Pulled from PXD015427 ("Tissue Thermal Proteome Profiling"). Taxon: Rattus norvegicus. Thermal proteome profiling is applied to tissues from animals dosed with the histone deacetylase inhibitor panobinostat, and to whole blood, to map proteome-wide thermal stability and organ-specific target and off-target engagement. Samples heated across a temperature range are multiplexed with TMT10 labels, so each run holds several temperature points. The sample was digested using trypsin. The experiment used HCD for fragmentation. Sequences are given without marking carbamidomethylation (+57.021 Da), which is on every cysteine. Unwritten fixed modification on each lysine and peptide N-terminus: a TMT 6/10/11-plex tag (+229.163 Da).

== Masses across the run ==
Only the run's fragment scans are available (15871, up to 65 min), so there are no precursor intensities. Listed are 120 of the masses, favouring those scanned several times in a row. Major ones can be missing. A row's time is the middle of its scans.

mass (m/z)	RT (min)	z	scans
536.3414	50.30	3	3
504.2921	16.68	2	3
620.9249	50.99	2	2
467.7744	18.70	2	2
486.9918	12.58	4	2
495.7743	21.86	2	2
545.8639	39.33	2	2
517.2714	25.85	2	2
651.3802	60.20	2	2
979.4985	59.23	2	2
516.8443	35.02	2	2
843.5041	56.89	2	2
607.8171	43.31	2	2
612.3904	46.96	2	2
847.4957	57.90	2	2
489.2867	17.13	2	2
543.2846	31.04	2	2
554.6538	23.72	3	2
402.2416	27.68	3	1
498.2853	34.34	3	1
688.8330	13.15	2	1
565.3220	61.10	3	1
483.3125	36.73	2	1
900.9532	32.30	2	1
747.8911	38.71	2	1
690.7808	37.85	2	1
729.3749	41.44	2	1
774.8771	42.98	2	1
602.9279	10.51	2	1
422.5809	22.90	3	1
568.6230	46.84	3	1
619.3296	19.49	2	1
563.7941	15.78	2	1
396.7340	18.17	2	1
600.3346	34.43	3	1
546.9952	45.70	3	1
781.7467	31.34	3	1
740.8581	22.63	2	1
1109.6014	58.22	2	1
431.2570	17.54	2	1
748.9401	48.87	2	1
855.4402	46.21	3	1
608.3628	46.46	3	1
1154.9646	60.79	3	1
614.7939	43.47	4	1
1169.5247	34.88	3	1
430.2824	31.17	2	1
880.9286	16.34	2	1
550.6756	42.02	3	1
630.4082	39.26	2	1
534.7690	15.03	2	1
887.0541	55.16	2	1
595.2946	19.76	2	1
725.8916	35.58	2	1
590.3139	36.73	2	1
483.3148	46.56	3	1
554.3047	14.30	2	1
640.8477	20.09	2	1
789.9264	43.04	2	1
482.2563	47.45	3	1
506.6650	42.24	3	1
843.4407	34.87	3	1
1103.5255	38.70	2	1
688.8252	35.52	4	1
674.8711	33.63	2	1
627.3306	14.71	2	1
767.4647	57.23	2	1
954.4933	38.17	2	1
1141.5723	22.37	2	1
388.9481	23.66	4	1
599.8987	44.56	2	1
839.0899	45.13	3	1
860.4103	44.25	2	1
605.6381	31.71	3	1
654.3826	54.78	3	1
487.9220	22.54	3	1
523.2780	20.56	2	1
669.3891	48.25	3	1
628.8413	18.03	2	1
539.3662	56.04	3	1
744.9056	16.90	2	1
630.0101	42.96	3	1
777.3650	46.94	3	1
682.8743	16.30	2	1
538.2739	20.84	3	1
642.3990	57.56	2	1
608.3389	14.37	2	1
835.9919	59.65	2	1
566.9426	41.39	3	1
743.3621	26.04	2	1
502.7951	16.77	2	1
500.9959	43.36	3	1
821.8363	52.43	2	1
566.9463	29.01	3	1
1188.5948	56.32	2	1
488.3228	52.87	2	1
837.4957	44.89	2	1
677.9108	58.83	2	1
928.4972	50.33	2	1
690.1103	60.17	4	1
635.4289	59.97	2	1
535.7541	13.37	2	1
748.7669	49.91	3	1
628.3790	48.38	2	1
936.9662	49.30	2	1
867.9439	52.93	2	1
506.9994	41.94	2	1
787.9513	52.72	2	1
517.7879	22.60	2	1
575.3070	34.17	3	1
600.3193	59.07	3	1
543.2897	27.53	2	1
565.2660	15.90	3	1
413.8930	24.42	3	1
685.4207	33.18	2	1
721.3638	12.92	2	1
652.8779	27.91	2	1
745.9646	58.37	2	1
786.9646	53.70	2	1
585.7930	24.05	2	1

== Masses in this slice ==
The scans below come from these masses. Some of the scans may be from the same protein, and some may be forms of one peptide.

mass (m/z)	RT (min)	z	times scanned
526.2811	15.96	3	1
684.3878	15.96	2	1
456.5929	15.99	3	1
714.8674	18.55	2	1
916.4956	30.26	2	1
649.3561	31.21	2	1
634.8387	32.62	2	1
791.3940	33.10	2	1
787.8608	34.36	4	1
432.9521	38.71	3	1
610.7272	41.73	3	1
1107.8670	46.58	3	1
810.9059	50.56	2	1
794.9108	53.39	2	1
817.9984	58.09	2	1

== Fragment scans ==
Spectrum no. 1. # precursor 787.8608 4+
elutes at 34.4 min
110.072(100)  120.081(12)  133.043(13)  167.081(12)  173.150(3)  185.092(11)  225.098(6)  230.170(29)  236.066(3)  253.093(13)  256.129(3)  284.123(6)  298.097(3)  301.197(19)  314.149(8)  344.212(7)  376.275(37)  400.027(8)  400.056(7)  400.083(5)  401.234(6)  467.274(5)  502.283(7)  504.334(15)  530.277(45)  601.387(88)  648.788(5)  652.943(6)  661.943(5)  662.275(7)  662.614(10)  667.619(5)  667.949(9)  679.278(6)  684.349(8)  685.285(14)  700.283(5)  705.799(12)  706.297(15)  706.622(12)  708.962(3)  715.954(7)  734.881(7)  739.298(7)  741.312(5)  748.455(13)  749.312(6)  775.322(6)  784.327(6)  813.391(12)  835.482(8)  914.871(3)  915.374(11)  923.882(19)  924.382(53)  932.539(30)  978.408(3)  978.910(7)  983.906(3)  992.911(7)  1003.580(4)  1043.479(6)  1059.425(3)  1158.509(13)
Leading candidate: NGEPGETEDHDSSFDHCAPSFPQK at M+2, 99%
Protein: X-ray repair cross complementing 5 (Xrcc5, A0ABK0LB79)
Fragment annotation: 110.072 imm. H, 601.387 y3, 924.382 b23³⁺, 530.277 b3, 376.275 y1, 932.539 y6, 230.170 cleaved tag, 301.197 y3²⁺, 923.882 b15²⁺, 504.334 y2, 706.297 b11²⁺ M+1, 1158.509 b9, 748.455 y4, 253.093 DH internal, 133.043 imm. C(cam), 813.391 b6, 705.799 b11²⁺, 167.081 PS-H2O internal, 120.081 imm. F, 915.374 b15-NH3²⁺, 185.092 PS internal, 662.614 b16³⁺ M+2, 835.482 y5, 684.349 b5, 662.275 b16³⁺ M+1, 344.212 b1, 401.234 b2, 1043.479 b8, 225.098 DH-CO internal, 284.123 GEP internal, 749.312 b12²⁺, 784.327 b13-NH3²⁺, 661.943 b16³⁺, 1003.580 y7, 914.871 b15-H2O²⁺, 298.097 HC internal, 256.129 APS internal, 983.906 b16-NH3²⁺

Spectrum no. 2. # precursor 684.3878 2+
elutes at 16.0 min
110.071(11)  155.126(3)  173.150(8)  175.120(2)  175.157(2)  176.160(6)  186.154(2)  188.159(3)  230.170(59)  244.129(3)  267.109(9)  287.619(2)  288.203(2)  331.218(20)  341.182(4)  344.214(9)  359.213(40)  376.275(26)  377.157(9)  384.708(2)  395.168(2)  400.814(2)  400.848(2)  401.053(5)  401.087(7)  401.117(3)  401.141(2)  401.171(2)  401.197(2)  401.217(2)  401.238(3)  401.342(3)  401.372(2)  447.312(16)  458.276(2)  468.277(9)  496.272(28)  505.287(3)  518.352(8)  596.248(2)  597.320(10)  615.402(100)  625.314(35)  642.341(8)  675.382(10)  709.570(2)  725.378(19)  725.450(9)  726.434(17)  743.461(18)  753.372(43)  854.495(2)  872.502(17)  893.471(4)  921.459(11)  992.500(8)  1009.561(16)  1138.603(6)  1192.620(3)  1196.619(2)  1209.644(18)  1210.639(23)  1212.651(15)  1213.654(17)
Leading candidate: EHEQPAAK, 99%
Protein: Nucleolar protein 7 (Nol7, D3ZAQ6)
Fragment annotation: 615.402 y4, 230.170 cleaved tag, 753.372 b4, 359.213 b1, 625.314 b3, 496.272 b2, 376.275 y1, 331.218 a1, 725.378 a4, 743.461 y5, 726.434 y5-NH3, 872.502 y6, 447.312 y2, 1009.561 y7, 921.459 b6, 110.071 imm. H, 597.320 a3, 675.382 precursor-H2O²⁺, 267.109 HE internal, 468.277 a2, 377.157 HEQ-H2O internal, 518.352 y3, 992.500 b7, 893.471 a6, 505.287 y7²⁺, 854.495 y6-H2O, 395.168 HEQ internal

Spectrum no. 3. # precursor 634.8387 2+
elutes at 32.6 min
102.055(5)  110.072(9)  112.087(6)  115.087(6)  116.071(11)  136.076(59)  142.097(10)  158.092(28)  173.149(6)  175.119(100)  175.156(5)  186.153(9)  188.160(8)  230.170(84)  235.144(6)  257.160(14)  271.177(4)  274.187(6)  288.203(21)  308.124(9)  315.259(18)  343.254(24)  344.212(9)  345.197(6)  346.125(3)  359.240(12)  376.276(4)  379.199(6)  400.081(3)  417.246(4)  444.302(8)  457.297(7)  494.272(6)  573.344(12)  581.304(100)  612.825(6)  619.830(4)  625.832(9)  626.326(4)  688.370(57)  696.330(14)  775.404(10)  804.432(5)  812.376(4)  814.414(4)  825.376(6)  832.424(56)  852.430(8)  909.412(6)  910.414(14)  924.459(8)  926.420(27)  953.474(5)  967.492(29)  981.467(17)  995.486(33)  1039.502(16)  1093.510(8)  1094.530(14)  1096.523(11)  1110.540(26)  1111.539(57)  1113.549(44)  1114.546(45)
Leading candidate: LTEDSGYVR, 99%
Protein: A-kinase anchor protein 5 (Akap5, P24587)
Fragment annotation: 175.119 y1, 581.304 y5, 230.170 cleaved tag, 136.076 imm. Y, 688.370 b4, 832.424 b6, 995.486 b7, 967.492 a7, 158.092 y1-NH3, 926.420 y8, 343.254 b1, 315.259 a1, 696.330 y6, 257.160 y2-NH3, 573.344 b3, 775.404 b5, 625.832 precursor-H2O²⁺, 308.124 SGY internal, 444.302 b2, 112.087 imm. R-NH3, 274.187 y2, 825.376 y7, 494.272 y4, 804.432 a6, 102.055 imm. E, 626.326 precursor-NH3²⁺, 814.414 b6-H2O, 346.125 TED internal

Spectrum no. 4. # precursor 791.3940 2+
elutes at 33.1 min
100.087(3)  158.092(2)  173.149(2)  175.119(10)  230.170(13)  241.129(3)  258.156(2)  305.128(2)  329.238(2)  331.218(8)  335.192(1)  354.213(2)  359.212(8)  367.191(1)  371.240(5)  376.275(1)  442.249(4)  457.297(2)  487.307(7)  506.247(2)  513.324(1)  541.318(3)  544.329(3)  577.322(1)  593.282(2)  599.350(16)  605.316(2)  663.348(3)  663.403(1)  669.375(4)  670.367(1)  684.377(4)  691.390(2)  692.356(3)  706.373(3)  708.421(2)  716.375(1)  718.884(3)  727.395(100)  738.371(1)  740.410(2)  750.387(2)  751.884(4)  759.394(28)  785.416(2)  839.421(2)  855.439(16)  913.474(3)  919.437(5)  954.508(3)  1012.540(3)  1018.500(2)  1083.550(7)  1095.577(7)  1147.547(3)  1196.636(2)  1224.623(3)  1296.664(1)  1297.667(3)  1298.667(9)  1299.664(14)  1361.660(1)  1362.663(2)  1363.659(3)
Leading candidate: EM[Oxidation]VQADVELM[Oxidation]R, 90%
Protein: GDP-mannose 4,6 dehydratase (Gmds, F7FFK9)
Fragment annotation: 759.394 precursor-CH4SO²⁺, 855.439 b6-CH4SO, 599.350 y5-CH4SO, 230.170 cleaved tag, 175.119 y1, 359.212 b1, 331.218 a1, 1083.550 b8-CH4SO, 371.240 y3-CH4SO, 919.437 b6, 442.249 b2-CH4SO, 669.375 b4-CH4SO, 1147.547 b8, 913.474 y8-CH4SO, 541.318 b3-CH4SO, 954.508 b7-CH4SO, 663.348 y5, 1012.540 y9-CH4SO, 506.247 b2, 158.092 y1-NH3, 1018.500 b7, 785.416 y7-CH4SO, 740.410 b5-CH4SO, 1196.636 b9-CH4SO, 258.156 y2-CH4SO, 305.128 y2-NH3, 605.316 b3, 577.322 a3

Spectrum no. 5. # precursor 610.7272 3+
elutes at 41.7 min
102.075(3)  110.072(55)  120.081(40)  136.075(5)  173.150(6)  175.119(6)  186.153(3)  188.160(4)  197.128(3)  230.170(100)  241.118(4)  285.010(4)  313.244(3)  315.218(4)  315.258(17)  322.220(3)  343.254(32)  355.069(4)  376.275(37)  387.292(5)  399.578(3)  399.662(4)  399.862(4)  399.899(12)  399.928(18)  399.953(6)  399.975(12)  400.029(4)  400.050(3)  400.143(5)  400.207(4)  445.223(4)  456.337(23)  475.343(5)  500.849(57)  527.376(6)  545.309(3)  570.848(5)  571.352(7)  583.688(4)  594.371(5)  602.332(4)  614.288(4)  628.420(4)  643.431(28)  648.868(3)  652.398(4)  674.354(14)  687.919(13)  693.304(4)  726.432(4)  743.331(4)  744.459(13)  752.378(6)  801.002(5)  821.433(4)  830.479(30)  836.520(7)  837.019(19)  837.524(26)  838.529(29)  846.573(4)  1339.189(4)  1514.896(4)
Leading candidate: LIATSDKPAVK, 99%
Protein: BTB/POZ domain-containing adapter for CUL3-mediated RhoA degradation protein 3 (Kctd10, Q7TPL3)
Fragment annotation: 230.170 cleaved tag, 500.849 y5²⁺, 376.275 y1, 343.254 b1, 830.479 b6, 643.431 y4, 456.337 b2, 315.258 a1, 744.459 y10²⁺, 687.919 y9²⁺, 527.376 b3, 475.343 y2, 594.371 b7²⁺, 652.398 y8²⁺, 628.420 b4, 322.220 y4²⁺

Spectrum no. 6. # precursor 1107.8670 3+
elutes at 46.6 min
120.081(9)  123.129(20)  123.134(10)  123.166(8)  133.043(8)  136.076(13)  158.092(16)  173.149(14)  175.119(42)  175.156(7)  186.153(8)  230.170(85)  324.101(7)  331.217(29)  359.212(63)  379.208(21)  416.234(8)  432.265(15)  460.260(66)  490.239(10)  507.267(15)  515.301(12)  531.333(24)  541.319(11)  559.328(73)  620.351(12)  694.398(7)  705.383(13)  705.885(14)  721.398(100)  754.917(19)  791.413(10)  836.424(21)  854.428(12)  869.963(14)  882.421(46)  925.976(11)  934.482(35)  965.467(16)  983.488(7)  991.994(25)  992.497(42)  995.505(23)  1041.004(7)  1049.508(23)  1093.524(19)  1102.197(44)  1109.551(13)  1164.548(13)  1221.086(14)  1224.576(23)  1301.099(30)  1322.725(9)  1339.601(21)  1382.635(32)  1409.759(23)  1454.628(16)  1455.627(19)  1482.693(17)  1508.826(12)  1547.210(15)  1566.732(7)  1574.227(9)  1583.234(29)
Leading candidate: ETVYCLNDDDETEVSKEDTIQGFR, 99%
Protein: X-ray repair cross complementing 5 (Xrcc5, A0ABK0LB79)
Fragment annotation: 721.398 y6, 230.170 cleaved tag, 559.328 b3, 460.260 b2, 359.212 b1, 882.421 b5, 1102.197 precursor-NH3³⁺, 175.119 y1, 992.497 y15²⁺ M+1, 934.482 y14²⁺, 1301.099 b18²⁺, 331.217 a1, 991.994 y15²⁺, 531.333 a3, 1224.576 b8, 1049.508 y16²⁺, 995.505 b6, 1409.759 y10, 379.208 y3, 1339.601 b9, 836.424 y7, 754.917 y11²⁺, 1455.627 b10 M+1, 158.092 y1-NH3, 1454.628 b10, 965.467 y8, 507.267 y4, 432.265 a2, 869.963 y13²⁺, 705.885 y10²⁺ M+1, 705.383 y10²⁺, 1109.551 b7, 136.076 imm. Y, 620.351 y5, 854.428 a5, 1508.826 y11, 541.319 b3-H2O, 925.976 y14-NH3²⁺, 490.239 y4-NH3, 120.081 imm. F, 1322.725 y9, 1574.227 b23²⁺, 133.043 imm. C(cam), 983.488 y15-NH3²⁺, 1041.004 y16-NH3²⁺, 324.101 YC internal

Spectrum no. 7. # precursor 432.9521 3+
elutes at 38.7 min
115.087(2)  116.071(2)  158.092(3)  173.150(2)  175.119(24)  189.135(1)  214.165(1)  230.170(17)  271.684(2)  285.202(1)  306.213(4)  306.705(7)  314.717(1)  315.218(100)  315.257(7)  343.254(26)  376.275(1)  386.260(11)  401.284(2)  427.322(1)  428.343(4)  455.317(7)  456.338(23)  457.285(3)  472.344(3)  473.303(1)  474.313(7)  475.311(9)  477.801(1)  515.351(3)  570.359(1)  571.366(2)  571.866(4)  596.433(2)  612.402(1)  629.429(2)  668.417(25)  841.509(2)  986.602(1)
Leading candidate: LIPDPKR, 95%
Protein: Alpha-N-acetylgalactosaminidase (Naga, Q66H12)
Fragment annotation: 315.218 y3²⁺, 343.254 b1, 668.417 b4, 175.119 y1, 456.338 b2, 230.170 cleaved tag, 455.317 PK internal, 306.705 y3-NH3²⁺, 315.257 a1, 428.343 a2, 158.092 y1-NH3, 515.351 y2-NH3, 841.509 y5, 629.429 y3, 612.402 y3-NH3, 477.801 y6²⁺, 427.322 PK-CO internal

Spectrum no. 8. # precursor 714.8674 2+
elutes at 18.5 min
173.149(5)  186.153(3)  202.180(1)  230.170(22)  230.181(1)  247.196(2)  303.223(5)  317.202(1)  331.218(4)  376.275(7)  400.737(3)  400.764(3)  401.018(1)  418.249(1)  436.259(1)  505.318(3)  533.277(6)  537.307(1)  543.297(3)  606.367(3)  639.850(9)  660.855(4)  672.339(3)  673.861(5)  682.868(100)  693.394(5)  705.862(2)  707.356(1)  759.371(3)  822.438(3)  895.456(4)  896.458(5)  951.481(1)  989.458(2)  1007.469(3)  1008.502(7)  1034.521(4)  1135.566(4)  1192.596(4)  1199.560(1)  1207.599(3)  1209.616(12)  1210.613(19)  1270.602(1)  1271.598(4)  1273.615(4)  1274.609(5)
Leading candidate: TM[Oxidation]EESTEK, 90%
Protein: La-related protein 7 (Larp7, Q5XI01)
Fragment annotation: 682.868 precursor-CH4SO²⁺, 230.170 cleaved tag, 376.275 y1, 693.394 y4, 303.223 a1, 331.218 b1, 1034.521 y7-CH4SO, 672.339 b4-CH4SO, 822.438 y5, 505.318 y2, 759.371 b5-CH4SO, 606.367 y3, 543.297 b3-CH4SO, 705.862 precursor-H2O²⁺, 989.458 b7-CH4SO, 951.481 y6

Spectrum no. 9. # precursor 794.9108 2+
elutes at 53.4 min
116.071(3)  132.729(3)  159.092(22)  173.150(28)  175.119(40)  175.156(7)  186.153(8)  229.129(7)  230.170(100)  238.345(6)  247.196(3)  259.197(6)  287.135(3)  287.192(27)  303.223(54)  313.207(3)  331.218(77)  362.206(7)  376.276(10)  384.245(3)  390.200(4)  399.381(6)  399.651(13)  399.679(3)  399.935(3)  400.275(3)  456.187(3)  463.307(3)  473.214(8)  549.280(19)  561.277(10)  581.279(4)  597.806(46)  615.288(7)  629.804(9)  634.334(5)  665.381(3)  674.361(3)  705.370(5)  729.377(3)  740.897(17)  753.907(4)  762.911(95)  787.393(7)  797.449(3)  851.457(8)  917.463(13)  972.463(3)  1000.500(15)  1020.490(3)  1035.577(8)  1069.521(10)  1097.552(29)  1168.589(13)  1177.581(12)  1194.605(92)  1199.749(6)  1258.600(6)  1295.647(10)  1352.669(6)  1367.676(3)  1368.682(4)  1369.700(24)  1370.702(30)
Leading candidate: TPPM[Oxidation]GWLAWER, 99%
Protein: Alpha-N-acetylgalactosaminidase (Naga, Q66H12)
Fragment annotation: 230.170 cleaved tag, 762.911 precursor-CH4SO²⁺, 1194.605 y10-CH4SO, 331.218 b1, 303.223 a1, 597.806 y10-CH4SO²⁺, 175.119 y1, 1097.552 y9-CH4SO, 159.092 imm. W, 549.280 y9-CH4SO²⁺, 1000.500 y8-CH4SO, 917.463 y7, 561.277 y4, 629.804 y10²⁺, 473.214 y3-NH3, 851.457 b6-CH4SO, 1035.577 b8-CH4SO, 1258.600 y10, 581.279 y9²⁺, 400.275 a2, 665.381 b5-CH4SO, 287.135 y2-NH3, 729.377 b5, 674.361 y5

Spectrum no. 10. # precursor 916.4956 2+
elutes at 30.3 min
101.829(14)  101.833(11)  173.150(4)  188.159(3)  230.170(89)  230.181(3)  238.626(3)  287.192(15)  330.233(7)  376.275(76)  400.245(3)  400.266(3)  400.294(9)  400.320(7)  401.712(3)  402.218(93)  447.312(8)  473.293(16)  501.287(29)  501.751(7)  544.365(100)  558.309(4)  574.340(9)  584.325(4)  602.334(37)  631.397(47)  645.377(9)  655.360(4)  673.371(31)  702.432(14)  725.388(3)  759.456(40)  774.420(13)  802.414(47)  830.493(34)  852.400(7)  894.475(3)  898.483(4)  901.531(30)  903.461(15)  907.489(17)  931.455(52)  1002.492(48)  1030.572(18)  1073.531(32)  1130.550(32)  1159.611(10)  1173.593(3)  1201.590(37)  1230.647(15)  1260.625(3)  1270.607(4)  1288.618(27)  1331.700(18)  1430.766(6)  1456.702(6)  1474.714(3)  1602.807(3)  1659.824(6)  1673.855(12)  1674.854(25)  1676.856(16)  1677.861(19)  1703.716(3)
Leading candidate: GDVTAEEAAGASPAK, 99%
Protein: MARCKS-related protein (Marcksl1, Q9EPH2)
Fragment annotation: 544.365 y3, 402.218 b2, 230.170 cleaved tag, 376.275 y1, 931.455 b7, 1002.492 b8, 802.414 b6, 631.397 y4, 759.456 y6, 602.334 b4, 1201.590 b11, 830.493 y7, 1073.531 b9, 1130.550 b10, 673.371 b5, 901.531 y8, 501.287 b3, 1288.618 b12, 1030.572 y9, 1331.700 y12, 907.489 precursor-H2O²⁺, 473.293 a3, 903.461 a7, 287.192 b1, 1230.647 y11, 702.432 y5, 774.420 a6, 1159.611 y10, 574.340 a4, 645.377 a5, 447.312 y2, 1456.702 b14, 1430.766 y13, 655.360 b5-H2O, 1270.607 b12-H2O, 584.325 b4-H2O, 1173.593 a11, 1260.625 a12

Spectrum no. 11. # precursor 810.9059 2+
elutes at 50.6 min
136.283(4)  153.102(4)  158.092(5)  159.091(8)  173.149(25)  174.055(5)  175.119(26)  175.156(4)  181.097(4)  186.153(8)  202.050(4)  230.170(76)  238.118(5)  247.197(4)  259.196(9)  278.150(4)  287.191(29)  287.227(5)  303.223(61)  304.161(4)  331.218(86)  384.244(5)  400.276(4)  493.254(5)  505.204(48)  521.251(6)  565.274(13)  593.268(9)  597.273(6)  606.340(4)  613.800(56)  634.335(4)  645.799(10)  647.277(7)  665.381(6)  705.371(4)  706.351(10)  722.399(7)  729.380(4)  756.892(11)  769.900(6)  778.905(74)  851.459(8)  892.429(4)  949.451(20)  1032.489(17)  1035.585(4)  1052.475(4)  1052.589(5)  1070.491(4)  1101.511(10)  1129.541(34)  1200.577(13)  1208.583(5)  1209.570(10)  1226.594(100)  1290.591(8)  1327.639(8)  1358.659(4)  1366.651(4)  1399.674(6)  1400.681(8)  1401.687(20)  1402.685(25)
Relative to scan 9, the neutral mass is about 31.99 Da heavier. Recurring here: scan 9's b1, b5 and y1. Shifted by that mass, divided by the ion's charge: scan 9's y4 to 593.268, y5 to 706.351, y7 to 949.451, y9²⁺ to 597.273, y10 to 1290.591.
Leading candidate: TPPM[Oxidation]GWLAW[Dioxidation]ER, 80%; else TPP[Oxidation]MGWLAW[Dioxidation]ER, 10%; else other, 10%
Protein: Alpha-N-acetylgalactosaminidase (Naga, Q66H12)
Fragment annotation, assuming the first: 1226.594 y10-CH4SO, 331.218 b1, 230.170 cleaved tag, 778.905 precursor-CH4SO²⁺, 303.223 a1, 613.800 y10-CH4SO²⁺, 505.204 y3-NH3, 1129.541 y9-CH4SO, 175.119 y1, 949.451 y7, 1032.489 y8-CH4SO, 565.274 y9-CH4SO²⁺, 706.351 y5, 645.799 y10²⁺, 593.268 y4, 159.091 imm. W, 1290.591 y10, 851.459 b6-CH4SO, 665.381 b5-CH4SO, 597.273 y9²⁺, 158.092 y1-NH3, 892.429 y6, 304.161 y2, 1035.585 b8-CH4SO, 400.276 a2, 729.380 b5

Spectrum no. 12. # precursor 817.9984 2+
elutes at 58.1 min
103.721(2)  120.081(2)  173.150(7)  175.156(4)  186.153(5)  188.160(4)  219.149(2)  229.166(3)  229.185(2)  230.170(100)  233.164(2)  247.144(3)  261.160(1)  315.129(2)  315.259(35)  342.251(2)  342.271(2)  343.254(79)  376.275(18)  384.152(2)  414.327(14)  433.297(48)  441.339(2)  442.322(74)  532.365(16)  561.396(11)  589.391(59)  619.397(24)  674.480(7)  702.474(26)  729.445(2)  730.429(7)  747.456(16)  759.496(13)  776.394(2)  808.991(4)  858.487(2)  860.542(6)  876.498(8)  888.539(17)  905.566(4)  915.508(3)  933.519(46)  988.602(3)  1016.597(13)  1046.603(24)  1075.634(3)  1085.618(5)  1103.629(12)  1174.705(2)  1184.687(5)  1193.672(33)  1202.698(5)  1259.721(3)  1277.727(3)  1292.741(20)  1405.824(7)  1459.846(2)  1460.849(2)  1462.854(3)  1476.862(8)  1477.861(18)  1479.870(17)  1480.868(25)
Leading candidate: LVFLGEQSVGK, 99%
Protein: Ras-related protein Rab-6A (Rab6a, Q9WVB1)
Fragment annotation: 230.170 cleaved tag, 343.254 b1, 442.322 b2, 589.391 b3, 433.297 y2, 933.519 y7, 315.259 a1, 1193.672 y9, 702.474 b4, 619.397 y4, 1046.603 y8, 1292.741 y10, 376.275 y1, 888.539 b6, 532.365 y3, 747.456 y5, 414.327 a2, 1016.597 b7, 759.496 b5, 1103.629 b8, 561.396 a3, 876.498 y6, 730.429 y5-NH3, 674.480 a4, 860.542 a6, 1184.687 b9-H2O, 1085.618 b8-H2O, 1202.698 b9, 808.991 precursor-H2O²⁺, 1259.721 b10, 988.602 a7, 915.508 y7-H2O, 247.144 VF internal, 1075.634 a8, 120.081 imm. F, 729.445 y5-H2O, 858.487 y6-H2O, 233.164 FL-CO internal, 1174.705 a9, 219.149 VF-CO internal, 315.129 GEQ internal, 261.160 FL internal

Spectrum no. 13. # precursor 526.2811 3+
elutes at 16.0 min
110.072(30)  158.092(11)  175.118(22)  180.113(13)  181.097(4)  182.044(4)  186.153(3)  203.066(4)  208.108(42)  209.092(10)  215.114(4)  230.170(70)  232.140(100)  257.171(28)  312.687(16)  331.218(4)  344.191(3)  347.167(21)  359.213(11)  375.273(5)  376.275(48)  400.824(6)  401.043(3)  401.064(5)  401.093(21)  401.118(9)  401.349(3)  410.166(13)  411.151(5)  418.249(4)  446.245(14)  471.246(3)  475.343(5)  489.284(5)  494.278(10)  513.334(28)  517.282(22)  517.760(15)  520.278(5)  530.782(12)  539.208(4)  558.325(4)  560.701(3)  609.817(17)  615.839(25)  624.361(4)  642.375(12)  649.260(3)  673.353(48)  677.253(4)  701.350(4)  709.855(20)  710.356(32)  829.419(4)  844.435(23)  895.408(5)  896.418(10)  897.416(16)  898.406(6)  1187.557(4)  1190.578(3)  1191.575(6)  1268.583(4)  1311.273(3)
Leading candidate: ESAPSGKDDGR, 85%; else other, 15%
Protein: A-kinase anchor protein 5 (Akap5, P24587)
Fragment annotation: 232.140 y2, 230.170 cleaved tag, 673.353 b9²⁺, 615.839 b8²⁺, 517.282 b3, 175.118 y1, 347.167 y3, 609.817 y10²⁺, 446.245 b2, 530.782 y8²⁺, 158.092 y1-NH3, 359.213 b1, 489.284 a3, 520.278 precursor-H2O³⁺, 829.419 PSGKDD internal, 418.249 a2, 215.114 y2-NH3, 331.218 a1, 558.325 b7²⁺

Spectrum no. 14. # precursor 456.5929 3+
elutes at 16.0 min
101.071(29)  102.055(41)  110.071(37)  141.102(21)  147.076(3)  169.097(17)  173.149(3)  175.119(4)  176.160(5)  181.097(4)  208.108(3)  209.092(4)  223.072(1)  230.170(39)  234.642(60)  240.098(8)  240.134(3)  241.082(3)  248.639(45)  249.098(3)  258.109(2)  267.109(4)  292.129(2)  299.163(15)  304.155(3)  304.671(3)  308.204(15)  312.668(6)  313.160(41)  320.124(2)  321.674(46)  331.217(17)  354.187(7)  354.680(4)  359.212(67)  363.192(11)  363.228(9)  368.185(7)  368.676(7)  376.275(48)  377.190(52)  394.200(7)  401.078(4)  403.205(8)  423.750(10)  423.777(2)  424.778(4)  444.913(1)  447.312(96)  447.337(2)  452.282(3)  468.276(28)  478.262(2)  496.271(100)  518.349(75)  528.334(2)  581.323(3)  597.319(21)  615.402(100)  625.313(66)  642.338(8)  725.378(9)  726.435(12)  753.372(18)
Same neutral mass as scan 2, at another charge and at about the same time. Recurring here: scan 2's b1, b2, b3, b4, y1, y2, y3 and y4.
Leading candidate: EHEQPAAK, 99%
Protein: Nucleolar protein 7 (Nol7, D3ZAQ6)
Fragment annotation: 615.402 y4, 496.271 b2, 447.312 y2, 518.349 y3, 359.212 b1, 625.313 b3, 377.190 b4²⁺, 376.275 y1, 248.639 b2²⁺, 102.055 imm. E, 313.160 b3²⁺, 230.170 cleaved tag, 110.071 imm. H, 101.071 imm. Q, 468.276 a2, 597.319 a3, 141.102 PA-CO internal, 753.372 b4, 331.217 a1, 169.097 PA internal, 308.204 y4²⁺, 726.435 y5-NH3, 725.378 a4, 240.098 EQ-H2O internal, 368.185 b4-H2O²⁺, 368.676 b4-NH3²⁺, 267.109 HE internal, 249.098 HE-H2O internal, 304.155 b3-H2O²⁺, 240.134 PAA internal, 478.262 b2-H2O, 258.109 EQ internal

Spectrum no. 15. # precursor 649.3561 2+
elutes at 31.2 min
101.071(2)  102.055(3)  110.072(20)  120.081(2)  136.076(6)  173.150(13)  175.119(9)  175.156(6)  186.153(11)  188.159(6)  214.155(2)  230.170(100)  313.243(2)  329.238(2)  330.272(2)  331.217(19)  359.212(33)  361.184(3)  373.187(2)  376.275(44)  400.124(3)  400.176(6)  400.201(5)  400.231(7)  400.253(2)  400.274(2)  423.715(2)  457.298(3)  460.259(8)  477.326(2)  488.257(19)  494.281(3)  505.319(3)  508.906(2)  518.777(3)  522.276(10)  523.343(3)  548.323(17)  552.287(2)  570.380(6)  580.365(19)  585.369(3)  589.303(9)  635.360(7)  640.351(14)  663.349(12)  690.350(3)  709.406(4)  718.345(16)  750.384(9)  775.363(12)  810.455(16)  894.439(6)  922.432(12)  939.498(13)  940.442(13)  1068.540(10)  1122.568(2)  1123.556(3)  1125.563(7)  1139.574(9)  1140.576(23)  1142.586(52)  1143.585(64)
Leading candidate: EETEGFK, 99%
Protein: Parafibromin (Cdc73, Q4V8C8)
Fragment annotation: 230.170 cleaved tag, 376.275 y1, 359.212 b1, 331.217 a1, 488.257 b2, 580.365 y3, 718.345 b4, 810.455 y5, 640.351 precursor-H2O²⁺, 939.498 y6, 775.363 b5, 922.432 b6, 589.303 b3, 460.259 a2, 894.439 a6, 709.406 y4, 523.343 y2, 102.055 imm. E, 690.350 a4, 120.081 imm. F

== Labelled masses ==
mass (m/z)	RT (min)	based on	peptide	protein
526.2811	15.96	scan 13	ESAPSGKDDGR	Akap5
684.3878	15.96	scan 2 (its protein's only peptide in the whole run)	EHEQPAAK	Nol7 (rests on one peptide)
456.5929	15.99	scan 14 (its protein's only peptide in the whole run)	EHEQPAAK	Nol7 (rests on one peptide)
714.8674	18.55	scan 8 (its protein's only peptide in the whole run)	TM[Oxidation]EESTEK	Larp7 (rests on one peptide)
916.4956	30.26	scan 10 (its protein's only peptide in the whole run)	GDVTAEEAAGASPAK	Marcksl1 (rests on one peptide)
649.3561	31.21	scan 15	EETEGFK	Cdc73
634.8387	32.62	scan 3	LTEDSGYVR	Akap5
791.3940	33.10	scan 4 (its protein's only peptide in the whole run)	EM[Oxidation]VQADVELM[Oxidation]R	Gmds (rests on one peptide)
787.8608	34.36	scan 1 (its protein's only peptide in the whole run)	NGEPGETEDHDSSFDHCAPSFPQK at M+2	Xrcc5 (rests on one peptide)
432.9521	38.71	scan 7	LIPDPKR	Naga
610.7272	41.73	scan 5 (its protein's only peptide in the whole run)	LIATSDKPAVK	Kctd10 (rests on one peptide)
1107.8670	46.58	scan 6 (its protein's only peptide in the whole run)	ETVYCLNDDDETEVSKEDTIQGFR	Xrcc5 (rests on one peptide)
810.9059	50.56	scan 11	TPPM[Oxidation]GWLAW[Dioxidation]ER (site uncertain)	Naga
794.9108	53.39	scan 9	TPPM[Oxidation]GWLAWER	Naga
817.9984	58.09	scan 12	LVFLGEQSVGK	Rab6a

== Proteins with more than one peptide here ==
- Scans 1 and 6: 2 peptides of X-ray repair cross complementing 5 (Xrcc5, A0ABK0LB79). These scans cover residues 316-339 and 436-459 of its 876 residues.
- Scans 3 and 13: 2 peptides of A-kinase anchor protein 5 (Akap5, P24587). These scans cover residues 138-146 and 280-290 of its 714 residues.
- Scans 7, 9 and 11: 2 peptides of Alpha-N-acetylgalactosaminidase (Naga, Q66H12). These scans cover residues 25-35 and 91-97 of its 415 residues.